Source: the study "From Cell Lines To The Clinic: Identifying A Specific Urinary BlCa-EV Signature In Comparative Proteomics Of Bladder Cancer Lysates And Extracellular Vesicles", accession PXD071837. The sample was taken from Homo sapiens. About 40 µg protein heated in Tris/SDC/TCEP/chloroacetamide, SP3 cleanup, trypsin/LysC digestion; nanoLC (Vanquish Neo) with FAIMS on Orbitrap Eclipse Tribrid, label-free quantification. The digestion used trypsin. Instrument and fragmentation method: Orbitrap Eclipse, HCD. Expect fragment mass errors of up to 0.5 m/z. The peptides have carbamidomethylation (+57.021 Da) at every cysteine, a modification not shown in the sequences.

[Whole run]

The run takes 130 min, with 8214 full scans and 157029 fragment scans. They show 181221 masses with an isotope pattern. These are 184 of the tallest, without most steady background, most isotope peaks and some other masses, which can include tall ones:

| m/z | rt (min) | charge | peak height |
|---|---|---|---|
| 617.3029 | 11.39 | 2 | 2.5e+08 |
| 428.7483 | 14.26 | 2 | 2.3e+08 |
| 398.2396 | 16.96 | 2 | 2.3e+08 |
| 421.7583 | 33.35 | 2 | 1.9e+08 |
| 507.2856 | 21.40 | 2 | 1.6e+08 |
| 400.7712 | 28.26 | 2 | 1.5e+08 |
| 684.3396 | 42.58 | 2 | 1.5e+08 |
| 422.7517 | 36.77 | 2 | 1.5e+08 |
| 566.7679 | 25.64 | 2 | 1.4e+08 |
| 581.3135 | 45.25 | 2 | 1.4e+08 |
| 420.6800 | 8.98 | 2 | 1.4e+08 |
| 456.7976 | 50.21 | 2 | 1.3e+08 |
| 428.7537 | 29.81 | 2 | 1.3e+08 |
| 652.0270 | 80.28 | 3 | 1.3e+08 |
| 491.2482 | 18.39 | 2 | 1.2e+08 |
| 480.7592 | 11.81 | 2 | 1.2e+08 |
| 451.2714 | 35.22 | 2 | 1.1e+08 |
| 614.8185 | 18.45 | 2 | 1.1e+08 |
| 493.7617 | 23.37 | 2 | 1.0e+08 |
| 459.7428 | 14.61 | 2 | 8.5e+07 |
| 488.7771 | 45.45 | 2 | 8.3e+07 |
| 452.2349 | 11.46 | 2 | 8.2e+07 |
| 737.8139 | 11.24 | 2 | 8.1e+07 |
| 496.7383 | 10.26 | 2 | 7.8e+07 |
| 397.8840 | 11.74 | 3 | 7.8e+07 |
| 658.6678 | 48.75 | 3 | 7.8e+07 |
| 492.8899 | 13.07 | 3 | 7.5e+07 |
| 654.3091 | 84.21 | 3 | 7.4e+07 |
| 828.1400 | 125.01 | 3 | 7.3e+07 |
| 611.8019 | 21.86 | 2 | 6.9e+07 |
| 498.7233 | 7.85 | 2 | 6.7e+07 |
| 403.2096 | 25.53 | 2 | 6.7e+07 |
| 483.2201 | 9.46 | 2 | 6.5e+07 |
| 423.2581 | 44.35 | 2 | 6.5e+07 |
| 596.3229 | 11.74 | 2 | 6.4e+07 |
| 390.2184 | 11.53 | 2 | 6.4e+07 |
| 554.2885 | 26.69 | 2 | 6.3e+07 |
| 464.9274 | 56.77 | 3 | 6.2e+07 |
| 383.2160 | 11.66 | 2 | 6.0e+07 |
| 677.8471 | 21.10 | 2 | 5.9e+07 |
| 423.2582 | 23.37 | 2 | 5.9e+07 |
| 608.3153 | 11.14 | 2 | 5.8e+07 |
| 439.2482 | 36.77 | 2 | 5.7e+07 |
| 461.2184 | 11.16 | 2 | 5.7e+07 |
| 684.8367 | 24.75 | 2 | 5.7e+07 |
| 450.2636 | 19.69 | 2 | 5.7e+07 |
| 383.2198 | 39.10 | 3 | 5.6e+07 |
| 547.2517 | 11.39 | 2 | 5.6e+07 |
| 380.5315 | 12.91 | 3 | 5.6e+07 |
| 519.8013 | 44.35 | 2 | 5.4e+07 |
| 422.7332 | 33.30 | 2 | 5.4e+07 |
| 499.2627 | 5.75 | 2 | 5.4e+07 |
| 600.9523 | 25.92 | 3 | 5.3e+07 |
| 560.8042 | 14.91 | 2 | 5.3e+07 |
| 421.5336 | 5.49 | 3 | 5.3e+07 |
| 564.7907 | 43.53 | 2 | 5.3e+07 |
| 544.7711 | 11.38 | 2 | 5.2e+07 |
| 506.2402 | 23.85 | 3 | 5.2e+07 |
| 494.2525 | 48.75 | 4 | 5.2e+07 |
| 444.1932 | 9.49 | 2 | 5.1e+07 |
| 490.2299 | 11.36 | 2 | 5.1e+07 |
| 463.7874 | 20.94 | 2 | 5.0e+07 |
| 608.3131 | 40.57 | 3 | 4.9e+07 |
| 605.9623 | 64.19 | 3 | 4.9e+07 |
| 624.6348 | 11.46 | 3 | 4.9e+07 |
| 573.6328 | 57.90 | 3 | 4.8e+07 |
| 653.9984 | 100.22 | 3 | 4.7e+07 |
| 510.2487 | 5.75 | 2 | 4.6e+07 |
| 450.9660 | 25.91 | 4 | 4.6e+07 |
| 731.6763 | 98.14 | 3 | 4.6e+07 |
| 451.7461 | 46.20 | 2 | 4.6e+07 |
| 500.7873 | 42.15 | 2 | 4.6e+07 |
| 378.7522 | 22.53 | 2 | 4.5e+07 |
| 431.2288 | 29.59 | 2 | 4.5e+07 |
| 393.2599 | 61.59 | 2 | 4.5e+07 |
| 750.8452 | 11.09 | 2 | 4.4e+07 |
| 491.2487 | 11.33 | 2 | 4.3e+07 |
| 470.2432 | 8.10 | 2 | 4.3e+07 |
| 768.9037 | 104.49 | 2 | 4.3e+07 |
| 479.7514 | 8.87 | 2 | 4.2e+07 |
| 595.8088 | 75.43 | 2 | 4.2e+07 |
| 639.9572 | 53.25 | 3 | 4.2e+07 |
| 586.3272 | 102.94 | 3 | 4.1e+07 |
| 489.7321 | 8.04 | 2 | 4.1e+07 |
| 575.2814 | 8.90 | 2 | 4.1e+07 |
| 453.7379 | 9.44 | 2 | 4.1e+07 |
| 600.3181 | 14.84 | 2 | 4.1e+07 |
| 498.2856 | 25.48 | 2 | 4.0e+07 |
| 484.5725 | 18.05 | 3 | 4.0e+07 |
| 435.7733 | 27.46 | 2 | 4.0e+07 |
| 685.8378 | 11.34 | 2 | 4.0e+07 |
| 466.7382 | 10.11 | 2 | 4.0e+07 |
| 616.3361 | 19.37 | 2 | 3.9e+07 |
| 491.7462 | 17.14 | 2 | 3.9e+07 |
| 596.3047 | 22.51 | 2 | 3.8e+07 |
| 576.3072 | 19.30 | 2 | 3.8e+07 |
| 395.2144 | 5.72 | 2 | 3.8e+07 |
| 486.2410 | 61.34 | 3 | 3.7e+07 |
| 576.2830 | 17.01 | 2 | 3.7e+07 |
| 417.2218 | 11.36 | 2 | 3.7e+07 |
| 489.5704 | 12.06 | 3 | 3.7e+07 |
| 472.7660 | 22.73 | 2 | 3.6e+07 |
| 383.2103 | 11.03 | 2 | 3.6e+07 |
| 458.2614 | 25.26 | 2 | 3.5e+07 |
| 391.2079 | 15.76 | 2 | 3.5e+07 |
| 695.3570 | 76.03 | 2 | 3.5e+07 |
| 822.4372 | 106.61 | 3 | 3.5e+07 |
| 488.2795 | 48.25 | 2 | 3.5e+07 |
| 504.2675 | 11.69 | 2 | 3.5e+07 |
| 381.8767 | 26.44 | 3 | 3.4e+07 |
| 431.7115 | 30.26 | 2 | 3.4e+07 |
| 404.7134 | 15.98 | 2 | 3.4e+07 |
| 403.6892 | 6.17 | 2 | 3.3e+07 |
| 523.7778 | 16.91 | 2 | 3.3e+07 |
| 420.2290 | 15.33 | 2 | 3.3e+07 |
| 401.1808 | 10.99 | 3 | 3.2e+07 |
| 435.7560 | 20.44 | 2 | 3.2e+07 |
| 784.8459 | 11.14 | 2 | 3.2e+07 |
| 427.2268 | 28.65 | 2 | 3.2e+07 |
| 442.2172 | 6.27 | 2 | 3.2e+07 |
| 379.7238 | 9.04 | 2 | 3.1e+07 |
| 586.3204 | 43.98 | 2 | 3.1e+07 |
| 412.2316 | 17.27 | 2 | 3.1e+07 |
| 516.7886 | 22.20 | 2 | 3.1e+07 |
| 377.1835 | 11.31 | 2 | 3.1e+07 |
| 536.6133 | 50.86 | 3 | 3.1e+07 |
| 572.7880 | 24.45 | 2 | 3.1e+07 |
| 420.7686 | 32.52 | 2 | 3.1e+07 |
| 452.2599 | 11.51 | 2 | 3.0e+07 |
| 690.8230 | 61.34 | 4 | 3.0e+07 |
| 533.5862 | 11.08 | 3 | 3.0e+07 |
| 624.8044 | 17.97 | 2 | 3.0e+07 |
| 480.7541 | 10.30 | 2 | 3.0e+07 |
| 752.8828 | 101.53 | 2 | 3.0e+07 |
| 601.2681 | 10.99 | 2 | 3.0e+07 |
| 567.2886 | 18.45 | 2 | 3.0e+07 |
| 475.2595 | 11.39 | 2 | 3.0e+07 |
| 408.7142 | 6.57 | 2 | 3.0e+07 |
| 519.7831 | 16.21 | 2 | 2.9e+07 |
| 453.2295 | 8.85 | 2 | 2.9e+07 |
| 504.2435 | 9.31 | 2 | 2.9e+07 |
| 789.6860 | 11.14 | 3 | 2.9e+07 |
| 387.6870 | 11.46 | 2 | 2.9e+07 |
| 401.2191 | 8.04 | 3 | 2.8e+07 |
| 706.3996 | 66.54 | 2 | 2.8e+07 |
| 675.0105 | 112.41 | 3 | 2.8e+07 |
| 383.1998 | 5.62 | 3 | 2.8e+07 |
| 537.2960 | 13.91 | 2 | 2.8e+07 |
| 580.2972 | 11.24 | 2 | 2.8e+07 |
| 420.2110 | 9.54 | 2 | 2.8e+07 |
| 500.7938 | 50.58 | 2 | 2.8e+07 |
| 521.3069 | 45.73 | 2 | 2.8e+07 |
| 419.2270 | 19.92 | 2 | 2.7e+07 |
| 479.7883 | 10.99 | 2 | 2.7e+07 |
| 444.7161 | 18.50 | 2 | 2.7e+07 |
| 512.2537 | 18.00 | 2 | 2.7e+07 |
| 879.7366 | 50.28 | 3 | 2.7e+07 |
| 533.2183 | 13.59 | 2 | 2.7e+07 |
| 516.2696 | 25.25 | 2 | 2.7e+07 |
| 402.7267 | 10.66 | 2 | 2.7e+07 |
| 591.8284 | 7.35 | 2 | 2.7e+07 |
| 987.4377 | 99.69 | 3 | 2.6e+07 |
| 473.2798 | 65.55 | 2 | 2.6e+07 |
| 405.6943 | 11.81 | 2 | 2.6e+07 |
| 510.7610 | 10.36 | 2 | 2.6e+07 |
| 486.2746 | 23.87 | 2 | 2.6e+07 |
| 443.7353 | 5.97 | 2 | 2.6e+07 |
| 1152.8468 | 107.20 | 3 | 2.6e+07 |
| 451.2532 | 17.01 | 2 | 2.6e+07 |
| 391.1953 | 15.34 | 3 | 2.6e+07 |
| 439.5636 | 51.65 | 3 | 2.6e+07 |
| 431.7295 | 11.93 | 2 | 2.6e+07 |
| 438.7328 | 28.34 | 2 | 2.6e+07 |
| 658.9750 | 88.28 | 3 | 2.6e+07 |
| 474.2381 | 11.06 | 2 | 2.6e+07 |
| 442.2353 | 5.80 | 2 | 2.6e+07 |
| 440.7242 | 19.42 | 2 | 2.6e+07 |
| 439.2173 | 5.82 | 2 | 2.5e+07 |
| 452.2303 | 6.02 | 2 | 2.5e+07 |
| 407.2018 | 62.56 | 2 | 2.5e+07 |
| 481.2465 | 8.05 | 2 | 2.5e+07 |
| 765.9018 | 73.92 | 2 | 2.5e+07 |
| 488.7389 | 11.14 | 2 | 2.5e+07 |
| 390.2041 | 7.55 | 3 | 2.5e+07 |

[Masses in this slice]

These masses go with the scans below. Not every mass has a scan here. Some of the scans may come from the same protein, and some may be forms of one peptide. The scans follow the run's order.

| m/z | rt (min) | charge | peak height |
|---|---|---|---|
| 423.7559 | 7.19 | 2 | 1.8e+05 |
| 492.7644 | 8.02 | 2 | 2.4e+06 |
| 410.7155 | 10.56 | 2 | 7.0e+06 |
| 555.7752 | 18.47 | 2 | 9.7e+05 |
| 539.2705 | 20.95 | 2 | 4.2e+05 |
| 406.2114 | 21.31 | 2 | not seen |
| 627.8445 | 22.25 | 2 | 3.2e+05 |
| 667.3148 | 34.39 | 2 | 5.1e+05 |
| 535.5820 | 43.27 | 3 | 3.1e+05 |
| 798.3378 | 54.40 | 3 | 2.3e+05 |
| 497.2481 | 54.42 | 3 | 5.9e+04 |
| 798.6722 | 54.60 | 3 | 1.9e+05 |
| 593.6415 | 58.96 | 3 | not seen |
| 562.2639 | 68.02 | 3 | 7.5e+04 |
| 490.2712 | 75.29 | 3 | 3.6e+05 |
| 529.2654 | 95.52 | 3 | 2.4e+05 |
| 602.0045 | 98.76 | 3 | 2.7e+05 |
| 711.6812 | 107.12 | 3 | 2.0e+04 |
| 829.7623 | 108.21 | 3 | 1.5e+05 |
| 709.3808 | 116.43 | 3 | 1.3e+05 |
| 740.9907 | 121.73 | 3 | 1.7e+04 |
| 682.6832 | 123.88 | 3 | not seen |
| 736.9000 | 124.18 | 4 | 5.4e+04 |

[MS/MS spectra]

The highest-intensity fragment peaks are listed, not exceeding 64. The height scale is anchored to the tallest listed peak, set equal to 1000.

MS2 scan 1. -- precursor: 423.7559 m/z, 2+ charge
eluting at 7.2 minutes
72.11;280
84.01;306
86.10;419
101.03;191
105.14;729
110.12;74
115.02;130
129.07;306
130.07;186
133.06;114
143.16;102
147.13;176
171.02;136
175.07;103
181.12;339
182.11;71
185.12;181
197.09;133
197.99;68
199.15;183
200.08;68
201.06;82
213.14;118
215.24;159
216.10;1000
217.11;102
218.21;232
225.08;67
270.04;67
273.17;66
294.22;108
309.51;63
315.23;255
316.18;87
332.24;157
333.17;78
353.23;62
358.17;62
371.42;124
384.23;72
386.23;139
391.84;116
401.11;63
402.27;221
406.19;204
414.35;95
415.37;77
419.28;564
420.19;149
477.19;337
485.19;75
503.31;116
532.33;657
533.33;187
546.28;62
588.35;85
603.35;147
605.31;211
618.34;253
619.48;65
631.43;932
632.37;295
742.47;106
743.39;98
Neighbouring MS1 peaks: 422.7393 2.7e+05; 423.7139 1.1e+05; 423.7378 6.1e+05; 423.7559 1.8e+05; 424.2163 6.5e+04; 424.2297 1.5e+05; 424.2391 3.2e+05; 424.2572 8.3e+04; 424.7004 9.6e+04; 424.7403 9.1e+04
Peak annotations: 147.13 [y1 +K], 332.24 [y3 +QG], 419.28 [y4 +S], 532.33 [y5 +L], 631.43 [y6 +V], 216.10 [b2 +KS], 315.23 [b3 +V], 129.07 [y1-H2O], 199.15 [b2-NH3], 72.11 [immonium V], 86.10 [immonium L/I], 420.19 [y4 iso1], 533.33 [y5 iso1], 632.37 [y6 iso1]
Leading candidate: KSVLSQGK, 95%

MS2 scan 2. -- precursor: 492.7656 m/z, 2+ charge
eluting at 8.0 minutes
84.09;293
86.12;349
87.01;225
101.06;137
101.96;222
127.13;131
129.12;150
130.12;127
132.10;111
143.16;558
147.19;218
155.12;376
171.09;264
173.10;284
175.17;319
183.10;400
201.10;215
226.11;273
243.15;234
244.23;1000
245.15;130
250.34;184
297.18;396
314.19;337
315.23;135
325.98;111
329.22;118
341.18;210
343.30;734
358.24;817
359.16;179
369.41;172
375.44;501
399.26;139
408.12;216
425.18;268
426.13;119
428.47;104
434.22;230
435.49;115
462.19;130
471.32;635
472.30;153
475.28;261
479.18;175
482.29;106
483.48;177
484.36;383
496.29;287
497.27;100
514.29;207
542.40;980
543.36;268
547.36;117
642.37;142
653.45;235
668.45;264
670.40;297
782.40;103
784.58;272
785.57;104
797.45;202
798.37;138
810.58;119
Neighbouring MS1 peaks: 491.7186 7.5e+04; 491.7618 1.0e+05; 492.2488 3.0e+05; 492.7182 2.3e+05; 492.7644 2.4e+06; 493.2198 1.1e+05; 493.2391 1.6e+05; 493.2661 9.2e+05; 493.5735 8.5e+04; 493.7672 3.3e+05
Peak annotations: 147.19 [y1 +K], 244.23 [y2 +P], 514.29 [y4 +RN], 435.49 [y7++ +QNL], 471.32 [b4], 341.18 [b3-NH3], 314.19 [y5++ or b5++], 358.24 [b3 or y3], 86.12 [immonium L/I], 472.30 [b4 iso1]
Leading candidate: DQNLRNPK, 98%

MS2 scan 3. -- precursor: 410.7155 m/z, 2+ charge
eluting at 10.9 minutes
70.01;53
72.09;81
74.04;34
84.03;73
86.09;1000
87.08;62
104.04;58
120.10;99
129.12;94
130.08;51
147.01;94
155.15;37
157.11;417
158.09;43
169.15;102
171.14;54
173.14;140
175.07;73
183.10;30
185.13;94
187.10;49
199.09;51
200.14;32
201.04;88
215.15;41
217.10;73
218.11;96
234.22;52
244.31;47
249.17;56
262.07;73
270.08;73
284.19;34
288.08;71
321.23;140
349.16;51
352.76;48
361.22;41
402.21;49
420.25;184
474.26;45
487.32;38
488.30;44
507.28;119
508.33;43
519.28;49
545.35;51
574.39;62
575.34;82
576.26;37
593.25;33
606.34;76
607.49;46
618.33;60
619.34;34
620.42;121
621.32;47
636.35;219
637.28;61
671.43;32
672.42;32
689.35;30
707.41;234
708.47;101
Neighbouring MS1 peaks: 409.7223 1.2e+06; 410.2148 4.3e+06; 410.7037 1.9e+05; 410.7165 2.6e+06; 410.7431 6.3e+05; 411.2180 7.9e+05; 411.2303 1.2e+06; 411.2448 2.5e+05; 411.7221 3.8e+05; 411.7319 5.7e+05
Peak annotations: 147.01 [y1 +K], 218.11 [y2 +A], 349.16 [y3 +M], 420.25 [y4 +A], 507.28 [y5 +S], 636.35 [y6 +E], 185.13 [b2 +AL], 129.12 [y1-H2O], 201.04 [y2-NH3], 618.33 [y6-H2O], 157.11 [a2], 575.34 [a6], 86.09 [immonium L/I], 104.04 [immonium M], 508.33 [y5 iso1], 637.28 [y6 iso1]
Leading candidate: ALESAMAK, 98%

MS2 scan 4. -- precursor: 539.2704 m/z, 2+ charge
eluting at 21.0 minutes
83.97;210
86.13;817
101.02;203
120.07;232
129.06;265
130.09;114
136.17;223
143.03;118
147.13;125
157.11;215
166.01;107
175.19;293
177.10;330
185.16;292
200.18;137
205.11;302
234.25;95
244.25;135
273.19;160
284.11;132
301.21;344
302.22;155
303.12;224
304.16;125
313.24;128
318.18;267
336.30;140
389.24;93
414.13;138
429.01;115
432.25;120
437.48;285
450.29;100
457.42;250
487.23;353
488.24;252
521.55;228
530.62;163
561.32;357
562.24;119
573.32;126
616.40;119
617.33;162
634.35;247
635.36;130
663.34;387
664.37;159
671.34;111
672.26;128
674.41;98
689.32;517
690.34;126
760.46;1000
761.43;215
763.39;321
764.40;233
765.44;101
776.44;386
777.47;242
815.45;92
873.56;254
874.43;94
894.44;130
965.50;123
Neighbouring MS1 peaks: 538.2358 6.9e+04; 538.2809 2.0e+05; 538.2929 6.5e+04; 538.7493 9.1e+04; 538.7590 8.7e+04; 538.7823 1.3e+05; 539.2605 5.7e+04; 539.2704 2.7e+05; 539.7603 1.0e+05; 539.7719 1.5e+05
Peak annotations: 175.19 [y1 +R], 303.12 [y2 +Q], 432.25 [y3 +E], 561.32 [y4 +E], 689.32 [y5 +Q], 760.46 [y6 +A], 873.56 [y7 +L], 437.48 [y7++], 205.11 [b2 +GF], 318.18 [b3 +L], 389.24 [b4 +A], 157.11 [y1-H2O], 671.34 [y5-H2O], 177.10 [a2], 86.13 [immonium L/I], 120.07 [immonium F], 562.24 [y4 iso1], 690.34 [y5 iso1], 761.43 [y6 iso1], 874.43 [y7 iso1]
Leading candidate: GFLAQEEQR, 99%

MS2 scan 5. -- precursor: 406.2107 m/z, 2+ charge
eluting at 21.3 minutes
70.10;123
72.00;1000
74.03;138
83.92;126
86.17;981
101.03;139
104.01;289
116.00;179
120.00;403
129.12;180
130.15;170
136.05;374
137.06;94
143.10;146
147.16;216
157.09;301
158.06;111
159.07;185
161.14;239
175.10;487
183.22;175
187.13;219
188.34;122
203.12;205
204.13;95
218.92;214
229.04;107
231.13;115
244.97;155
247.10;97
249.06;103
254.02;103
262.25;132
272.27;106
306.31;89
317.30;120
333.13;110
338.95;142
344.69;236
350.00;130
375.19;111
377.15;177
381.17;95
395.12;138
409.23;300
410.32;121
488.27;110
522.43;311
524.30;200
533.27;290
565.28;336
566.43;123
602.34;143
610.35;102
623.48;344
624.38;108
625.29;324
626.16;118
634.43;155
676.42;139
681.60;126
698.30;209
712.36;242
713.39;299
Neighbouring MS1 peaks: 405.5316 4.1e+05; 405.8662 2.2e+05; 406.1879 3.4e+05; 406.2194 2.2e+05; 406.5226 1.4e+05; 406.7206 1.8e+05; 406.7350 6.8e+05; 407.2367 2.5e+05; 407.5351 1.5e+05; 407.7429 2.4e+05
Peak annotations: 175.10 [y1 +R], 306.31 [y2 +M], 377.15 [y3 +A], 524.30 [y4 +F], 625.29 [y5 +T], 712.36 [y6 +S], 187.13 [b2 +VS], 157.09 [y1-H2O], 488.27 [b5-H2O], 159.07 [a2], 104.01 [immonium M], 120.00 [immonium F], 626.16 [y5 iso1]
Leading candidate: VSTFAMR, 95%

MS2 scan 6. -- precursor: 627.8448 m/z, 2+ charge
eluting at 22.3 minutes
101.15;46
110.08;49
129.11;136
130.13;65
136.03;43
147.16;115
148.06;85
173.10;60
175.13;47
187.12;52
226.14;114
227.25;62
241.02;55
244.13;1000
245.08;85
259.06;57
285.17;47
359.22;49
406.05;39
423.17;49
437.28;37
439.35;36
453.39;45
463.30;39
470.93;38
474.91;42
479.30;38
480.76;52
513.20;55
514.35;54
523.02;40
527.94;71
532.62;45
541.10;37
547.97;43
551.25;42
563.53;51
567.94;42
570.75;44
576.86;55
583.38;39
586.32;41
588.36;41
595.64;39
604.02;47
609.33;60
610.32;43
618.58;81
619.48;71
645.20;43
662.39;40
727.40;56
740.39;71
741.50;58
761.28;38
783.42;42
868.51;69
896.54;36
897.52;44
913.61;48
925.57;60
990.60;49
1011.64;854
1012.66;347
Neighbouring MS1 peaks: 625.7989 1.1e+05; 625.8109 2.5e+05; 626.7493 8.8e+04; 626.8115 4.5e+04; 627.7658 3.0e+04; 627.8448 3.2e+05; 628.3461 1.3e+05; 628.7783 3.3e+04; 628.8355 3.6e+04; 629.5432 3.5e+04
Peak annotations: 147.16 [y1 +K], 244.13 [y2 +P], 359.22 [y3 +D], 129.11 [b2 +GA], 285.17 [b3 +R], 783.42 [b9], 896.54 [b10 +L], 1011.64 [b11 +D], 226.14 [y2-H2O], 583.38 [y6-NH3], 551.25 [b6-NH3], 101.15 [a2], 618.58 [precursor-H2O++], 1012.66 [b11 iso1]
Leading candidate: GARPSVSGALDPK, 99%

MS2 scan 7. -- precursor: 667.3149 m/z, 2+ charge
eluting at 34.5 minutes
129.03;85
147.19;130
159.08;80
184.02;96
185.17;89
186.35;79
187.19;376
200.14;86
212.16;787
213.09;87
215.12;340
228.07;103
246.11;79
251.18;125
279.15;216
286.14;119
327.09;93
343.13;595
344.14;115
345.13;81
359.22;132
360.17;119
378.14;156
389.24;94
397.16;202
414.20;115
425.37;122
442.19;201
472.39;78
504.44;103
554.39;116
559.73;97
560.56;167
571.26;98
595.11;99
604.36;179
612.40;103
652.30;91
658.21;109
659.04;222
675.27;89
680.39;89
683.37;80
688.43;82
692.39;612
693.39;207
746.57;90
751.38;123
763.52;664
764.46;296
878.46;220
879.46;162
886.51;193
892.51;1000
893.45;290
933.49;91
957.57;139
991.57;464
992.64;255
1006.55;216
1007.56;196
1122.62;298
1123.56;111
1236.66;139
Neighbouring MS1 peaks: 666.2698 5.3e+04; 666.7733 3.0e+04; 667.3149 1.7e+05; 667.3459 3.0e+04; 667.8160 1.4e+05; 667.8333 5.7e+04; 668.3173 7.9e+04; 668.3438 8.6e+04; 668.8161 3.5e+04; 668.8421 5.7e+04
Peak annotations: 692.39 [y5], 763.52 [y6 +A], 892.51 [y7 +E], 991.57 [y8 +V], 1122.62 [y9 +M], 1236.66 [y10 +N], 212.16 [b2 +PN], 343.13 [b3 +M], 442.19 [b4 +V], 571.26 [b5 +E], 554.39 [b5-NH3], 414.20 [a4], 693.39 [y5 iso1], 764.46 [y6 iso1], 893.45 [y7 iso1], 992.64 [y8 iso1], 1123.56 [y9 iso1]
Leading candidate: PNMVEAPEQYR, 99%

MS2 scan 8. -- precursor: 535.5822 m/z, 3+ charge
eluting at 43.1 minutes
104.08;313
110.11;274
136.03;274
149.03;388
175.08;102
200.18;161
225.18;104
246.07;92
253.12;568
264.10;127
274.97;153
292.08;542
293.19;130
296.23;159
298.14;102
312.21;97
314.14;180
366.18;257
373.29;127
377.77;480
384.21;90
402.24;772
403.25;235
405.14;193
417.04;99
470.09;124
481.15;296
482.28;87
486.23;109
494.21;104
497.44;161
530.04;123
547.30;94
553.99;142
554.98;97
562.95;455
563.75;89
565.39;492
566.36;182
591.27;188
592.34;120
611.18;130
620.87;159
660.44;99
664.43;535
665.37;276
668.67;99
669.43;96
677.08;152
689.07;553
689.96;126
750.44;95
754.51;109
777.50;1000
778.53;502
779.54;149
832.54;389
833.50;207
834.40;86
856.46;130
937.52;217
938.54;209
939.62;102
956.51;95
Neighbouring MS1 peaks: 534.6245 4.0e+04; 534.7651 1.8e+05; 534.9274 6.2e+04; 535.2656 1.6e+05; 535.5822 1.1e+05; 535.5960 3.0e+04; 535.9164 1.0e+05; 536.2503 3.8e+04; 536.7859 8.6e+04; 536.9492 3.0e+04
Peak annotations: 384.21 [y3 +DHL], 754.51 [y6 +VRD], 377.77 [y6++], 956.51 [y8 +SD], 562.95 [y10++ +PA], 677.08 [y12++ +LD], 253.12 [b2 +DH], 366.18 [b3 +L], 481.15 [b4 +D], 225.18 [a2], 553.99 [b10++ or y10-H2O++], 611.18 [b11++ or y11-H2O++], 110.11 [immonium H], 482.28 [b4 iso1]
Leading candidate: DHLDPASDVRDDHL, 99%

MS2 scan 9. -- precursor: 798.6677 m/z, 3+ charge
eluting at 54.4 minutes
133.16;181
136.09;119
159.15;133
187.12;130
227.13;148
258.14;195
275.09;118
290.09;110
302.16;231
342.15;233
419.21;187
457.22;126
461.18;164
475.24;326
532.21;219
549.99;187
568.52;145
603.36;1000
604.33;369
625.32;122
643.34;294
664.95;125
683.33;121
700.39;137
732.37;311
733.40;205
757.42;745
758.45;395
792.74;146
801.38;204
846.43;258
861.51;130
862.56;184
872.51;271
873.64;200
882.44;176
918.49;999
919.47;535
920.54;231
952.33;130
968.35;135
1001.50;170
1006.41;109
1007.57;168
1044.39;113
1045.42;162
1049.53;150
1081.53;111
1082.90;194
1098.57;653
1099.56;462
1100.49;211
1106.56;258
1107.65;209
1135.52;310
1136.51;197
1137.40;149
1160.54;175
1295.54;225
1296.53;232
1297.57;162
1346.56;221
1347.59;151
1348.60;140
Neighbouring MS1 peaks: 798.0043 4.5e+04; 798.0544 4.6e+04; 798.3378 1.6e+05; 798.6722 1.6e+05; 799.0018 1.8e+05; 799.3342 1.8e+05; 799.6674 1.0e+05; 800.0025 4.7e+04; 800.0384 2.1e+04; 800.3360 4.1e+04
Peak annotations: 275.09 [y2 +QK], 461.18 [y3 +W], 532.21 [y4 +A], 757.42 [y6 +PQ], 872.51 [y7 +D], 1001.50 [y8 +E], 1098.57 [y9 +P], 549.99 [y9++], 683.33 [b6], 342.15 [b6++], 846.43 [b7 +Y], 1006.41 [b8 +C], 1135.52 [b9 +E], 568.52 [b9++], 1295.54 [b10 +C], 643.34 [y5-NH3], 1081.53 [y9-NH3], 136.09 [immonium Y], 159.15 [immonium W], 758.45 [y6 iso1], 1099.56 [y9 iso1], 1136.51 [b9 iso1]
Leading candidate: GPVYHEYCECPEDPQAWQK via the M+1 peak, 80%; GPVYHEYCECPEDPQ[Deamidated]AWQK, 5%

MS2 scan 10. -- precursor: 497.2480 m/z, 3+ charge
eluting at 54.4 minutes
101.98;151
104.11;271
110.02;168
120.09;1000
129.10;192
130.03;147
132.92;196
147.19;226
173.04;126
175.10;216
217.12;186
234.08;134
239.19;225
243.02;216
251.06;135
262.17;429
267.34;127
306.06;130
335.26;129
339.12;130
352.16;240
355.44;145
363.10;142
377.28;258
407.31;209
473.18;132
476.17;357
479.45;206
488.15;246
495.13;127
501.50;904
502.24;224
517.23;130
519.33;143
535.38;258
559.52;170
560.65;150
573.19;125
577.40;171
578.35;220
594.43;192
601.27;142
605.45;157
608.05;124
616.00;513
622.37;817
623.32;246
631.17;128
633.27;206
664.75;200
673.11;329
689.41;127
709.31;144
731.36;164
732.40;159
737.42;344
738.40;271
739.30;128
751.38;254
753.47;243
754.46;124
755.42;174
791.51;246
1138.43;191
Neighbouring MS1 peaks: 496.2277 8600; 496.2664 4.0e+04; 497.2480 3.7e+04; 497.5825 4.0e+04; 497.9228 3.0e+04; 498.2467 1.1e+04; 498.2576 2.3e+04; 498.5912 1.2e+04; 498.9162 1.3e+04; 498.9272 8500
Peak annotations: 147.19 [y1 +K], 407.31 [y3 +FI], 535.38 [y4 +Q], 622.37 [y5 +S], 753.47 [y6 +M], 377.28 [y6++], 352.16 [b3 +ITH], 577.40 [b6 +PAG], 737.42 [b7 +C], 616.00 [b11++], 129.10 [y1-H2O], 104.11 [immonium M], 110.02 [immonium H], 120.09 [immonium F], 623.32 [y5 iso1], 754.46 [y6 iso1]
Leading candidate: ITHPAGCMSQFIK, 99%

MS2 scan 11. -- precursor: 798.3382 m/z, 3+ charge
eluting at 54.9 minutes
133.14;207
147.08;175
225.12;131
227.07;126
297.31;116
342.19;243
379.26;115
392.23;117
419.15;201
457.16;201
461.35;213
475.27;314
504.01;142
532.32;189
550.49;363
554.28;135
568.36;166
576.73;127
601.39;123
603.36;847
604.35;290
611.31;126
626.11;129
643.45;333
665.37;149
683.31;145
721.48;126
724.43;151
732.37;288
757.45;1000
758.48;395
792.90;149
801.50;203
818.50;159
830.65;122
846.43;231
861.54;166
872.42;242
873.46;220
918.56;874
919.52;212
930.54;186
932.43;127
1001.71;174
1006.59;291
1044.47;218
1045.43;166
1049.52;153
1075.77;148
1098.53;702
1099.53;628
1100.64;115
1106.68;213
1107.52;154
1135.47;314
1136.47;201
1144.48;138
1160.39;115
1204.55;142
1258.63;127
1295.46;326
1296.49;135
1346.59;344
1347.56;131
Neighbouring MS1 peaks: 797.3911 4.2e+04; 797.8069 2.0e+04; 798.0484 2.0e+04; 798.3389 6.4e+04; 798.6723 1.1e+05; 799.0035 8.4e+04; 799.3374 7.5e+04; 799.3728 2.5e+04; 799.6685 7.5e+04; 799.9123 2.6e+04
Peak annotations: 147.08 [y1 +K], 461.35 [y3 +WQ], 532.32 [y4 +A], 757.45 [y6 +PQ], 379.26 [y6++], 872.42 [y7 +D], 1098.53 [y9 +PE], 1258.63 [y10 +C], 554.28 [b5], 683.31 [b6 +E], 342.19 [b6++], 846.43 [b7 +Y], 1006.59 [b8 +C], 504.01 [b8++], 1135.47 [b9 +E], 568.36 [b9++], 1295.46 [b10 +C], 665.37 [b6-H2O], 758.48 [y6 iso1], 1136.47 [b9 iso1], 1296.49 [b10 iso1]
Leading candidate: GPVYHEYCECPEDPQAWQK, 99%

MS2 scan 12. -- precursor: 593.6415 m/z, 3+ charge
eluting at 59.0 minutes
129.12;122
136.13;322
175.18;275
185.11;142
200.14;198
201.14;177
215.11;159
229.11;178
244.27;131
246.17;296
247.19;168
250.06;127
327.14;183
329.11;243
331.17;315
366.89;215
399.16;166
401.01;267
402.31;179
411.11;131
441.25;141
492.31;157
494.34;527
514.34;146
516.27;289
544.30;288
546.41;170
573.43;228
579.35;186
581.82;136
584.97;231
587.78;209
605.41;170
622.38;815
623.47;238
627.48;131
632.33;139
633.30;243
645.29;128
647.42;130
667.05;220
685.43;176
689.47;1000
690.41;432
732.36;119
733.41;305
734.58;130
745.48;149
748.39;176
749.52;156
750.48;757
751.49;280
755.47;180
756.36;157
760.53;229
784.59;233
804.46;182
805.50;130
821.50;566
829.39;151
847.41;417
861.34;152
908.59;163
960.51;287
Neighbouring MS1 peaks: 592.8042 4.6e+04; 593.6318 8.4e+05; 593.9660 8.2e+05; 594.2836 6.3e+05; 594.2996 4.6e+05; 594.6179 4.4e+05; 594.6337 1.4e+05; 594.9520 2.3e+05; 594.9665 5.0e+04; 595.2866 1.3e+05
Peak annotations: 175.18 [y1 +R], 399.16 [y3 +HS], 514.34 [y4 +D], 748.39 [y6 +AY], 861.34 [y7 +I], 573.43 [y10++ +GNI], 200.14 [b2 +AK], 633.30 [b5 +NRY], 804.46 [b7 +GN], 136.13 [immonium Y]
Leading candidate: AKNRYGNIIAYDHSR via the M+1 peak, 95%

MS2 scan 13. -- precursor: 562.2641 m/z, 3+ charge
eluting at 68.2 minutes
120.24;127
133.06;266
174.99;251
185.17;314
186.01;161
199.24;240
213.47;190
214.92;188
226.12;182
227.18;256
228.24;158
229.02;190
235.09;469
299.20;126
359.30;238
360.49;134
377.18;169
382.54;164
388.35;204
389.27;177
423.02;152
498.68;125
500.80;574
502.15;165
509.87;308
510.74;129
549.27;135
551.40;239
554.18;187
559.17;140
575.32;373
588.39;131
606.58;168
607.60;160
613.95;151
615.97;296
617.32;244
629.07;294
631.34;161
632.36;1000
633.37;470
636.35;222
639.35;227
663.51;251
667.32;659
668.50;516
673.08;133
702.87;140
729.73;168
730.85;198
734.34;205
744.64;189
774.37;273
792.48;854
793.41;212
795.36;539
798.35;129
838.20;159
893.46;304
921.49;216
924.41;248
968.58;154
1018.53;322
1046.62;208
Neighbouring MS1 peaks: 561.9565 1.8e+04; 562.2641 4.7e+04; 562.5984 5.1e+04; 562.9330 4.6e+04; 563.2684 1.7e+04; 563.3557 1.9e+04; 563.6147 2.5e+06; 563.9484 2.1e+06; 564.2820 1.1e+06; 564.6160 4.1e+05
Peak annotations: 359.30 [y3 +ALR], 575.32 [y5 +TD], 632.36 [y6 +G], 792.48 [y7 +C], 921.49 [y8 +E], 1018.53 [y9 +P], 509.87 [y9++], 663.51 [y12++ +HGI], 554.18 [b5], 667.32 [b6 +I], 893.46 [b8 +PE], 606.58 [b11++ +CGT], 500.80 [y9-H2O++], 235.09 [a2], 639.35 [a6], 120.24 [immonium F], 633.37 [y6 iso1], 793.41 [y7 iso1]
Leading candidate: DFPHGIPECGTDALR, 99%

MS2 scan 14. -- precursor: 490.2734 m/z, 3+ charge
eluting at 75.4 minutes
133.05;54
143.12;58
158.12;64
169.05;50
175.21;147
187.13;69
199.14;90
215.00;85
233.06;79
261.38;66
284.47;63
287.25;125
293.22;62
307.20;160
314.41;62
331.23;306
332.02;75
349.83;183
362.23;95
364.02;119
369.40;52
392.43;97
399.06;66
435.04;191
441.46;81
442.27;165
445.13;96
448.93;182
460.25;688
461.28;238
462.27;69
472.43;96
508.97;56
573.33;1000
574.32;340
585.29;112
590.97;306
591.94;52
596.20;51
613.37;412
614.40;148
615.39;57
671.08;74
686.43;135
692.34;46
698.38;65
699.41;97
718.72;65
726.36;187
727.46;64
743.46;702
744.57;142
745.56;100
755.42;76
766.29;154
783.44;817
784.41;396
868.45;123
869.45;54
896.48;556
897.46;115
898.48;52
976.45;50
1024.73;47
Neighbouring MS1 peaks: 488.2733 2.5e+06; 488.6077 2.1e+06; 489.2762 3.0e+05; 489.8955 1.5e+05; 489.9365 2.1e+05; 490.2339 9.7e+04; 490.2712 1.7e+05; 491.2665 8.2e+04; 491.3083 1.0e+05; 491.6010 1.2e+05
Peak annotations: 175.21 [y1 +R], 331.23 [y3 +GV], 460.25 [y4 +E], 573.33 [y5 +L], 287.25 [y5++], 686.43 [y6 +L], 743.46 [y7 +G], 1024.73 [y10 +PAL], 590.97 [y11++ +R], 445.13 [b3 +CQR], 613.37 [b5 +PA], 307.20 [b5++], 726.36 [b6 +L], 783.44 [b7 +G], 392.43 [b7++], 896.48 [b8 +L], 448.93 [b8++], 158.12 [y1-NH3], 442.27 [y4-H2O], 596.20 [b5-NH3], 133.05 [a1], 585.29 [a5], 364.02 [b6++ or y7-NH3++], 461.28 [y4 iso1], 574.32 [y5 iso1], 614.40 [b5 iso1], 727.46 [b6 iso1], 744.57 [y7 iso1], 784.41 [b7 iso1], 897.46 [b8 iso1]
Leading candidate: CQRPALGLLEGVR, 99%

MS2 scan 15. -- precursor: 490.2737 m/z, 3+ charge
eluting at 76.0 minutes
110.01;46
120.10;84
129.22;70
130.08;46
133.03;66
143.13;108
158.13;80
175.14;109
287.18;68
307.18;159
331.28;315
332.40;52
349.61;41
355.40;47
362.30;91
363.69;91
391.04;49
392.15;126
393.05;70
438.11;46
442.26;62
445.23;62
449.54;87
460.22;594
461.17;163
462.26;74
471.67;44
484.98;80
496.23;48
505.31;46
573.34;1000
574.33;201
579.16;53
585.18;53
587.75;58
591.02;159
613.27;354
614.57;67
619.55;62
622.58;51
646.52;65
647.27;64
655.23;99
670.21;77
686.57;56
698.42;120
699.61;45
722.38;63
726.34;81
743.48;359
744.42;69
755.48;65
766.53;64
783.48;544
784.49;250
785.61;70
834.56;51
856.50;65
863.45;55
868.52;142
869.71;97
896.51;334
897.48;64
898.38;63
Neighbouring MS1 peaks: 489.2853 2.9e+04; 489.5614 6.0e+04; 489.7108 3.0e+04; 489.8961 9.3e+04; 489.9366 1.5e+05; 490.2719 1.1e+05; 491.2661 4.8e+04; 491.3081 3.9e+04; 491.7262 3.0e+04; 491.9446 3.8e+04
Same precursor as scan 14. Shared peaks include that scan's y1, y3, y4, y5, y5++, y6, y7 and y11++.
Peak annotations: 175.14 [y1 +R], 331.28 [y3 +GV], 460.22 [y4 +E], 573.34 [y5 +L], 287.18 [y5++], 686.57 [y6 +L], 743.48 [y7 +G], 856.50 [y8 +L], 591.02 [y11++ +RPA], 655.23 [y12++ +Q], 445.23 [b3 +CQR], 613.27 [b5 +PA], 307.18 [b5++], 726.34 [b6 +L], 783.48 [b7 +G], 392.15 [b7++], 896.51 [b8 +L], 505.31 [b9++ +L], 158.13 [y1-NH3], 442.26 [y4-H2O], 133.03 [a1], 698.42 [a6], 868.52 [a8], 461.17 [y4 iso1], 574.33 [y5 iso1], 744.42 [y7 iso1], 784.49 [b7 iso1], 897.48 [b8 iso1]
Leading candidate: CQRPALGLLEGVR, 99%

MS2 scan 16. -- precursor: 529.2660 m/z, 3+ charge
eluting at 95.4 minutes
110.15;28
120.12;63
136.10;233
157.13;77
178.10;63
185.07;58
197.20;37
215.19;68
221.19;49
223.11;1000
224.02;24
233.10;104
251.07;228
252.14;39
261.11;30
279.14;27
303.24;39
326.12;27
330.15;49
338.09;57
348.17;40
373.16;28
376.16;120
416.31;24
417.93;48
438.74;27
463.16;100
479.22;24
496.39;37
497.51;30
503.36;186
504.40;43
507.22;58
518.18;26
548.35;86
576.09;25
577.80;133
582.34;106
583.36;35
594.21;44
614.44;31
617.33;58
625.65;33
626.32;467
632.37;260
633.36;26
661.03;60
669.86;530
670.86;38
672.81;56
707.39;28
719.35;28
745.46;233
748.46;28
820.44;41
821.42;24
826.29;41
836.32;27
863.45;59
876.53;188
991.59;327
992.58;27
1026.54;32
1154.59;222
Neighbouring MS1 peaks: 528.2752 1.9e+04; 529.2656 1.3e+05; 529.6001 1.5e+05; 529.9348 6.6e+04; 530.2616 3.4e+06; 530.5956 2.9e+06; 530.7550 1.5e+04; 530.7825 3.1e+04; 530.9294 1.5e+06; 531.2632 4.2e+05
Peak annotations: 614.44 [b8], 1154.59 [b13], 577.80 [b13++], 626.32 [b14++ +P], 669.86 [b15++ +S], 582.34 [y6-H2O]
Leading candidate: GGAATKAGQEDAPPSTK, 30%; M[Oxidation]EGPPPNTSVKGAQR via the M+1 peak, 5%

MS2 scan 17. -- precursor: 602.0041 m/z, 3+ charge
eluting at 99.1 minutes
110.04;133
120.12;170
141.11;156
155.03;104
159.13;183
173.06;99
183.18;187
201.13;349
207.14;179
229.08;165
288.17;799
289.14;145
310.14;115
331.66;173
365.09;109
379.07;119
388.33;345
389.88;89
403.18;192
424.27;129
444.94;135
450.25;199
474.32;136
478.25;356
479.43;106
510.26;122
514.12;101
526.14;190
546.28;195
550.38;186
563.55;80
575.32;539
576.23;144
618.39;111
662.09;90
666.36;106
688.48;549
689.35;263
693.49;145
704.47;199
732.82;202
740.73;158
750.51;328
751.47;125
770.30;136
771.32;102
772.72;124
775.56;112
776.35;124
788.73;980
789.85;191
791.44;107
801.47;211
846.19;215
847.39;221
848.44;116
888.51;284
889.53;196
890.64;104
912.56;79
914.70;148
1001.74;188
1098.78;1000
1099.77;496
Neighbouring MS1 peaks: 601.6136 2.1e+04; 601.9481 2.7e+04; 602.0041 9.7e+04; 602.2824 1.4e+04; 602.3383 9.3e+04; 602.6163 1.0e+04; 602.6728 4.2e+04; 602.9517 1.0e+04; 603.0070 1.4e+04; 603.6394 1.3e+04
Peak annotations: 288.17 [y2 +LR], 403.18 [y3 +D], 474.32 [y4 +A], 575.32 [y5 +T], 688.48 [y6 +L], 801.47 [y7 +L], 914.70 [y8 +L], 1001.74 [y9 +S], 1098.78 [y10 +P], 618.39 [y11++ +H], 704.47 [y13++ +TA], 788.73 [y15++ +PA], 526.14 [y15+++], 846.19 [y16++ +D], 229.08 [b2 +LD], 666.36 [b13++], 201.13 [a2], 110.04 [immonium H], 576.23 [y5 iso1], 689.35 [y6 iso1], 1099.77 [y10 iso1]
Leading candidate: LDPATAHPSLLLTADLR, 99%

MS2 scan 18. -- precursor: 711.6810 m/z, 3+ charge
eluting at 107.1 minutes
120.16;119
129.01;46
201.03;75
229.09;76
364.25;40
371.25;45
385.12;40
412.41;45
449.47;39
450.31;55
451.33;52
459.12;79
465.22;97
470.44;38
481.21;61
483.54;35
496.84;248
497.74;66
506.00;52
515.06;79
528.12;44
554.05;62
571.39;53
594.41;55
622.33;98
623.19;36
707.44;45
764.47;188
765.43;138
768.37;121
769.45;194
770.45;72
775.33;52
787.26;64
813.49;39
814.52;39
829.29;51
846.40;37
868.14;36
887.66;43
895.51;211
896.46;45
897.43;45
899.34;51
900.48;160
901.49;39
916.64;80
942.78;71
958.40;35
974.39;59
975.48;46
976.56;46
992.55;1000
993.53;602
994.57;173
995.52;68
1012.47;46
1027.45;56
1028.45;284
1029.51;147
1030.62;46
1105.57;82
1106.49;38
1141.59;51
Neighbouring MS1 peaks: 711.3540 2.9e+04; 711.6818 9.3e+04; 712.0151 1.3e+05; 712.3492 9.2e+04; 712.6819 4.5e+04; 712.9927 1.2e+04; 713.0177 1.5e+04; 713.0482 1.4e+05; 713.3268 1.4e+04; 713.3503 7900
Peak annotations: 465.22 [y4], 594.41 [y5 +E], 707.44 [y6 +L], 764.47 [y7 +G], 895.51 [y8 +M], 992.55 [y9 +P], 496.84 [y9++], 1105.57 [y10 +I], 229.09 [b2 +LN[Deamidated]], 622.33 [b6], 769.45 [b7 +F], 900.48 [b8 +M], 1028.45 [b9 +Q], 1141.59 [b10 +I], 571.39 [b10++], 120.16 [immonium F], 623.19 [b6 iso1], 896.46 [y8 iso1], 901.49 [b8 iso1], 993.53 [y9 iso1], 1029.51 [b9 iso1], 1106.49 [y10 iso1]
Leading candidate: LN[Deamidated]HNAAFMQIPMGLEGNFK, 85%; LNHN[Deamidated]AAFMQIPMGLEGNFK, 10%

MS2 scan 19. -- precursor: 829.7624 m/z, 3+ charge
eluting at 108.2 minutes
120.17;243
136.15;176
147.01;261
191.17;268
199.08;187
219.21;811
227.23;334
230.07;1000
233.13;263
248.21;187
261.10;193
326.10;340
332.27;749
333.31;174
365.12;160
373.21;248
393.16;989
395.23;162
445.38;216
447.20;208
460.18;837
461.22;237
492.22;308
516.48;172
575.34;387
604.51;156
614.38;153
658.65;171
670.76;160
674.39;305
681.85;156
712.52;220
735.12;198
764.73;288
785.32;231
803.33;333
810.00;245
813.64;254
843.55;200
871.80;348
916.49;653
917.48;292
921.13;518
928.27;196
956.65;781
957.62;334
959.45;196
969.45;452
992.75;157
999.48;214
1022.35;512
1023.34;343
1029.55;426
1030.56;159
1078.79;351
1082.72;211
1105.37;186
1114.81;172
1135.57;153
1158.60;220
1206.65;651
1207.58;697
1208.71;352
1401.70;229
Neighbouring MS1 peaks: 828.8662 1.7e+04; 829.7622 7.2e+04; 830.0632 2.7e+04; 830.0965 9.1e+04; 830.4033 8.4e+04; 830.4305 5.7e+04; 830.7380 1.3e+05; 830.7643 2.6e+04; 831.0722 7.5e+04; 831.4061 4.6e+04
Peak annotations: 147.01 [y1 +K], 373.21 [y3 +LL], 614.38 [y6 +VAA], 843.55 [y8 +ND], 1206.65 [y11 +PHE], 813.64 [y14++ +YQQ], 921.13 [y16++ +SQ], 956.65 [y17++ +A], 681.85 [y18+++ +M], 1078.79 [y19++ +L], 219.21 [b2 +AF], 332.27 [b3 +L], 445.38 [b4 +L], 1114.81 [b20++], 712.52 [y7-NH3], 191.17 [a2], 1022.35 [y18++ or b18++], 1135.57 [b10-H2O or y20++], 120.17 [immonium F], 136.15 [immonium Y]
Leading candidate: AFLLMASQYQQPHENDVAALLK, 99%

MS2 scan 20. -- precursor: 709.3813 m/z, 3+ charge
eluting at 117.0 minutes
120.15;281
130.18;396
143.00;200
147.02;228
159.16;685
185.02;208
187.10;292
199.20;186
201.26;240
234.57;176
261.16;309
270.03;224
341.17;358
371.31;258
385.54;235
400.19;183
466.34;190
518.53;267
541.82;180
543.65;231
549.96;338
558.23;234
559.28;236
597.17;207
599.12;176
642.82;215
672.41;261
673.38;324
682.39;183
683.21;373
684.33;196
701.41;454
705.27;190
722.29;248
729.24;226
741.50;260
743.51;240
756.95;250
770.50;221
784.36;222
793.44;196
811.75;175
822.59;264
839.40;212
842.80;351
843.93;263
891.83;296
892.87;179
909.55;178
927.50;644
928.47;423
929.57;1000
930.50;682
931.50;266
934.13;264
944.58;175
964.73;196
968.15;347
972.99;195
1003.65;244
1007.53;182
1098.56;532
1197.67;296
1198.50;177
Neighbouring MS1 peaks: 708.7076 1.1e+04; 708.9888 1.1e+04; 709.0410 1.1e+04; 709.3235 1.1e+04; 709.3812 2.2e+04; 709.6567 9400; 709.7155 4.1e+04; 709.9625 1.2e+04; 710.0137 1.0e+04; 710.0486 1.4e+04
Peak annotations: 147.02 [y1 +K], 559.28 [y4 +WLL], 672.41 [y5 +L], 743.51 [y6 +A], 929.57 [y7 +W], 543.65 [y9++ +GV], 756.95 [y13++], 701.41 [b7], 927.50 [b9 +PE], 1098.56 [b11 +NG], 549.96 [b11++], 1197.67 [b12 +V], 784.36 [b15++ +WAL], 934.13 [b17++ +WL], 130.18 [y1-NH3], 673.38 [a7], 770.50 [a8], 159.16 [immonium W], 928.47 [b9 iso1], 930.50 [y7 iso1], 1198.50 [b12 iso1]
Leading candidate: KGETTPSPENGVWALWLLK, 99%

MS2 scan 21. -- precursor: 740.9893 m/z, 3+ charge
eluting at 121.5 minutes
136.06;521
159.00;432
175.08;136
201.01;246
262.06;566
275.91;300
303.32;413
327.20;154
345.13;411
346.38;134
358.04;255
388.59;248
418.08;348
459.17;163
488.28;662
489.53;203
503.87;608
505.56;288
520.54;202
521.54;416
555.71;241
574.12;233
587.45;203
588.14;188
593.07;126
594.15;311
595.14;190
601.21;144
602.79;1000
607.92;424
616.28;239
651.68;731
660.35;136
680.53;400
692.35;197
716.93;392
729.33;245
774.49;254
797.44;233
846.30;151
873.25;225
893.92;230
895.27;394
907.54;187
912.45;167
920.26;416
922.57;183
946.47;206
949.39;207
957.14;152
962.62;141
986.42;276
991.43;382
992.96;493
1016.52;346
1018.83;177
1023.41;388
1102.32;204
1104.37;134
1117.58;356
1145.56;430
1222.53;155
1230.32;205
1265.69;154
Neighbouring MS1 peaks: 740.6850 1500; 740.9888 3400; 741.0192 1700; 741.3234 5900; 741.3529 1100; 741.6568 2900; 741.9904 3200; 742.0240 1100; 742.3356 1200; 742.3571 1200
Peak annotations: 175.08 [y1 +R], 303.32 [y2 +Q], 201.01 [y3++ +P], 1117.58 [y9], 680.53 [y12++ +NGA], 345.13 [b3 +ENT], 1104.37 [b11], 327.20 [b3-H2O]
Leading candidate: ENTVTGEMNGAELCAEDPQR, 90%

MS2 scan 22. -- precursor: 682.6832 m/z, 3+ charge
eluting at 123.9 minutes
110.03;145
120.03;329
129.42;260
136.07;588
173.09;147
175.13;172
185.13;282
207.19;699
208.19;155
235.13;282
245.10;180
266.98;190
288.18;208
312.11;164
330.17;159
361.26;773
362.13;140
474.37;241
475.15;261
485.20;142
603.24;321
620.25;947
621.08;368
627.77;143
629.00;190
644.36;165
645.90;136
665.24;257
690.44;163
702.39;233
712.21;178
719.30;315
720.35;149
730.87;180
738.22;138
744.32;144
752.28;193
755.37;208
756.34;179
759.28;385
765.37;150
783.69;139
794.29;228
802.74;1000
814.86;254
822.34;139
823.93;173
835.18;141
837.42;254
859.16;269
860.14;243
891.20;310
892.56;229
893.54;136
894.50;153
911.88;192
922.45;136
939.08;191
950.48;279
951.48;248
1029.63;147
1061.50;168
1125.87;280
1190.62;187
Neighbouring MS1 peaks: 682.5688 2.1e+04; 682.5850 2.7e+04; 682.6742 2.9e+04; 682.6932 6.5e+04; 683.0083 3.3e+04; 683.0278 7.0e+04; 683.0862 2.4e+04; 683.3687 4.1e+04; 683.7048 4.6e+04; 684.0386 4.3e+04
Peak annotations: 175.13 [y1 +R], 892.56 [y7], 1029.63 [y8 +H], 665.24 [y11++ +GEL], 759.28 [y13++ +GM], 802.74 [y14++ +S], 859.16 [y15++ +I], 330.17 [b3 +ETV], 755.37 [b14++], 312.11 [b3-H2O], 110.03 [immonium H], 136.07 [immonium Y], 893.54 [y7 iso1]
Leading candidate: ETVISGMGELHLEIYAQR, 90%

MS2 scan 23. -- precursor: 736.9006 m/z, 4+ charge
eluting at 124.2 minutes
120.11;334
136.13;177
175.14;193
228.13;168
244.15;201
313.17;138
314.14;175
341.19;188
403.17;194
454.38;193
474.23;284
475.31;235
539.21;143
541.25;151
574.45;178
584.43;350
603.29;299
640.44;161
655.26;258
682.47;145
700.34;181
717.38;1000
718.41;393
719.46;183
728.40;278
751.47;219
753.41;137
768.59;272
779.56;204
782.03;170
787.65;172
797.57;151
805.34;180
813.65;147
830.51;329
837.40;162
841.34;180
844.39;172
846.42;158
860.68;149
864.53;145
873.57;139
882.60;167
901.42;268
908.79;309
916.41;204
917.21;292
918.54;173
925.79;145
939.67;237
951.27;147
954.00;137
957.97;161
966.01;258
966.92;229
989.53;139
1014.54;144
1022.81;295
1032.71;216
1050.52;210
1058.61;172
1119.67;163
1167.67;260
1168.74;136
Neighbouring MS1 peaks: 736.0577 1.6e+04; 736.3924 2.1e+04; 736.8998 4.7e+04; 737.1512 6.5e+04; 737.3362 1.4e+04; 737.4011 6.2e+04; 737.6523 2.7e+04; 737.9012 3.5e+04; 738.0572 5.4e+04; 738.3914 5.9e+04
Peak annotations: 175.14 [y1 +R], 403.17 [y3 +VE], 474.23 [y4 +A], 603.29 [y5 +E], 717.38 [y6 +N], 830.51 [y7 +I], 901.42 [y8 +A], 1014.54 [y9 +L], 782.03 [y15++], 939.67 [y18++ +DEA], 1032.71 [y20++ +SV], 228.13 [b3 +IGG], 341.19 [b4 +I], 454.38 [b5 +L], 916.41 [b19++], 966.01 [b20++ +V], 1022.81 [b21++ +L], 700.34 [y6-NH3], 1167.67 [y11-NH3], 864.53 [b9-NH3], 718.41 [y6 iso1], 1168.74 [y11-NH3 iso1]
Leading candidate: IGGILANELSVDEAAVHAAVLAINEAVER, 99%

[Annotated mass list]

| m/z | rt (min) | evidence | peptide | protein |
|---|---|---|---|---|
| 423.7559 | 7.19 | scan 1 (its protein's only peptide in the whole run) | KSVLSQGK | BDP1 (rests on one peptide) |
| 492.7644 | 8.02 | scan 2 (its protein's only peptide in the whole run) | DQNLRNPK | HES7 (rests on one peptide) |
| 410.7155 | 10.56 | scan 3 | ALESAMAK | IQGAP3 |
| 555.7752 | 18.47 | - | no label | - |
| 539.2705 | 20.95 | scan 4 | GFLAQEEQR | TRIM58 |
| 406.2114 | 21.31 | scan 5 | VSTFAMR | MBLAC2 |
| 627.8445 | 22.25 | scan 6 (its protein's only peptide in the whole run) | GARPSVSGALDPK | SLC12A3 (rests on one peptide) |
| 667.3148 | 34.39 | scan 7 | PNMVEAPEQYR | PTPRK |
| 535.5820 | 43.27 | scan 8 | DHLDPASDVRDDHL | TRIM58 |
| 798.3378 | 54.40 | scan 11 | GPVYHEYCECPEDPQAWQK | POGLUT3 |
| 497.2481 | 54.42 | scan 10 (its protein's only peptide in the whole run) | ITHPAGCMSQFIK | DENND11 (rests on one peptide) |
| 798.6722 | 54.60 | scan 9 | GPVYHEYCECPEDPQAWQK via the M+1 peak (uncertain) | POGLUT3 |
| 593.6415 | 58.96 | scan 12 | AKNRYGNIIAYDHSR via the M+1 peak | PTPRK |
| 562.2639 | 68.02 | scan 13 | DFPHGIPECGTDALR | VARS2 |
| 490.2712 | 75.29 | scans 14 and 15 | CQRPALGLLEGVR | TRIM58 |
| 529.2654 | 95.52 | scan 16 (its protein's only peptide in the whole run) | GGAATKAGQEDAPPSTK (only a guess) | TSPYL4, if the peptide is right (rests on one peptide) |
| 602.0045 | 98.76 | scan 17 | LDPATAHPSLLLTADLR | TRIM58 |
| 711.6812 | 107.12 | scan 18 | LN[Deamidated]HNAAFMQIPMGLEGNFK (site uncertain) | GFM1 |
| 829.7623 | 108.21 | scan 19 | AFLLMASQYQQPHENDVAALLK | CAP2 |
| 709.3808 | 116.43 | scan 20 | KGETTPSPENGVWALWLLK | TRIM58 |
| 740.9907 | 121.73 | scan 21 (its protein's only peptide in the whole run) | ENTVTGEMNGAELCAEDPQR | FMN1 (rests on one peptide) |
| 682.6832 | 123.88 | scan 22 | ETVISGMGELHLEIYAQR | GFM1 |
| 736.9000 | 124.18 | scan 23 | IGGILANELSVDEAAVHAAVLAINEAVER | IQGAP3 |

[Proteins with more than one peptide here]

- Scans 3 and 23: 2 peptides of Ras GTPase-activating-like protein IQGAP3 (IQGAP3, Q86VI3). These scans cover residues 192-220 and 653-660 of its 1631 residues.
- Scans 4, 8, 14, 15, 17 and 20: 5 peptides of E3 ubiquitin-protein ligase TRIM58 (TRIM58, Q8NG06). These scans cover residues 191-199, 240-252, 295-311, 370-388 and 473-486 of its 486 residues.
- Scans 7 and 12: 2 peptides of Receptor-type tyrosine-protein phosphatase kappa (PTPRK, Q15262). These scans cover residues 912-926 and 1416-1426 of its 1439 residues.
- Scans 18 and 22: 2 peptides of Elongation factor G, mitochondrial (GFM1, Q96RP9). These scans cover residues 194-212 and 490-507 of its 751 residues.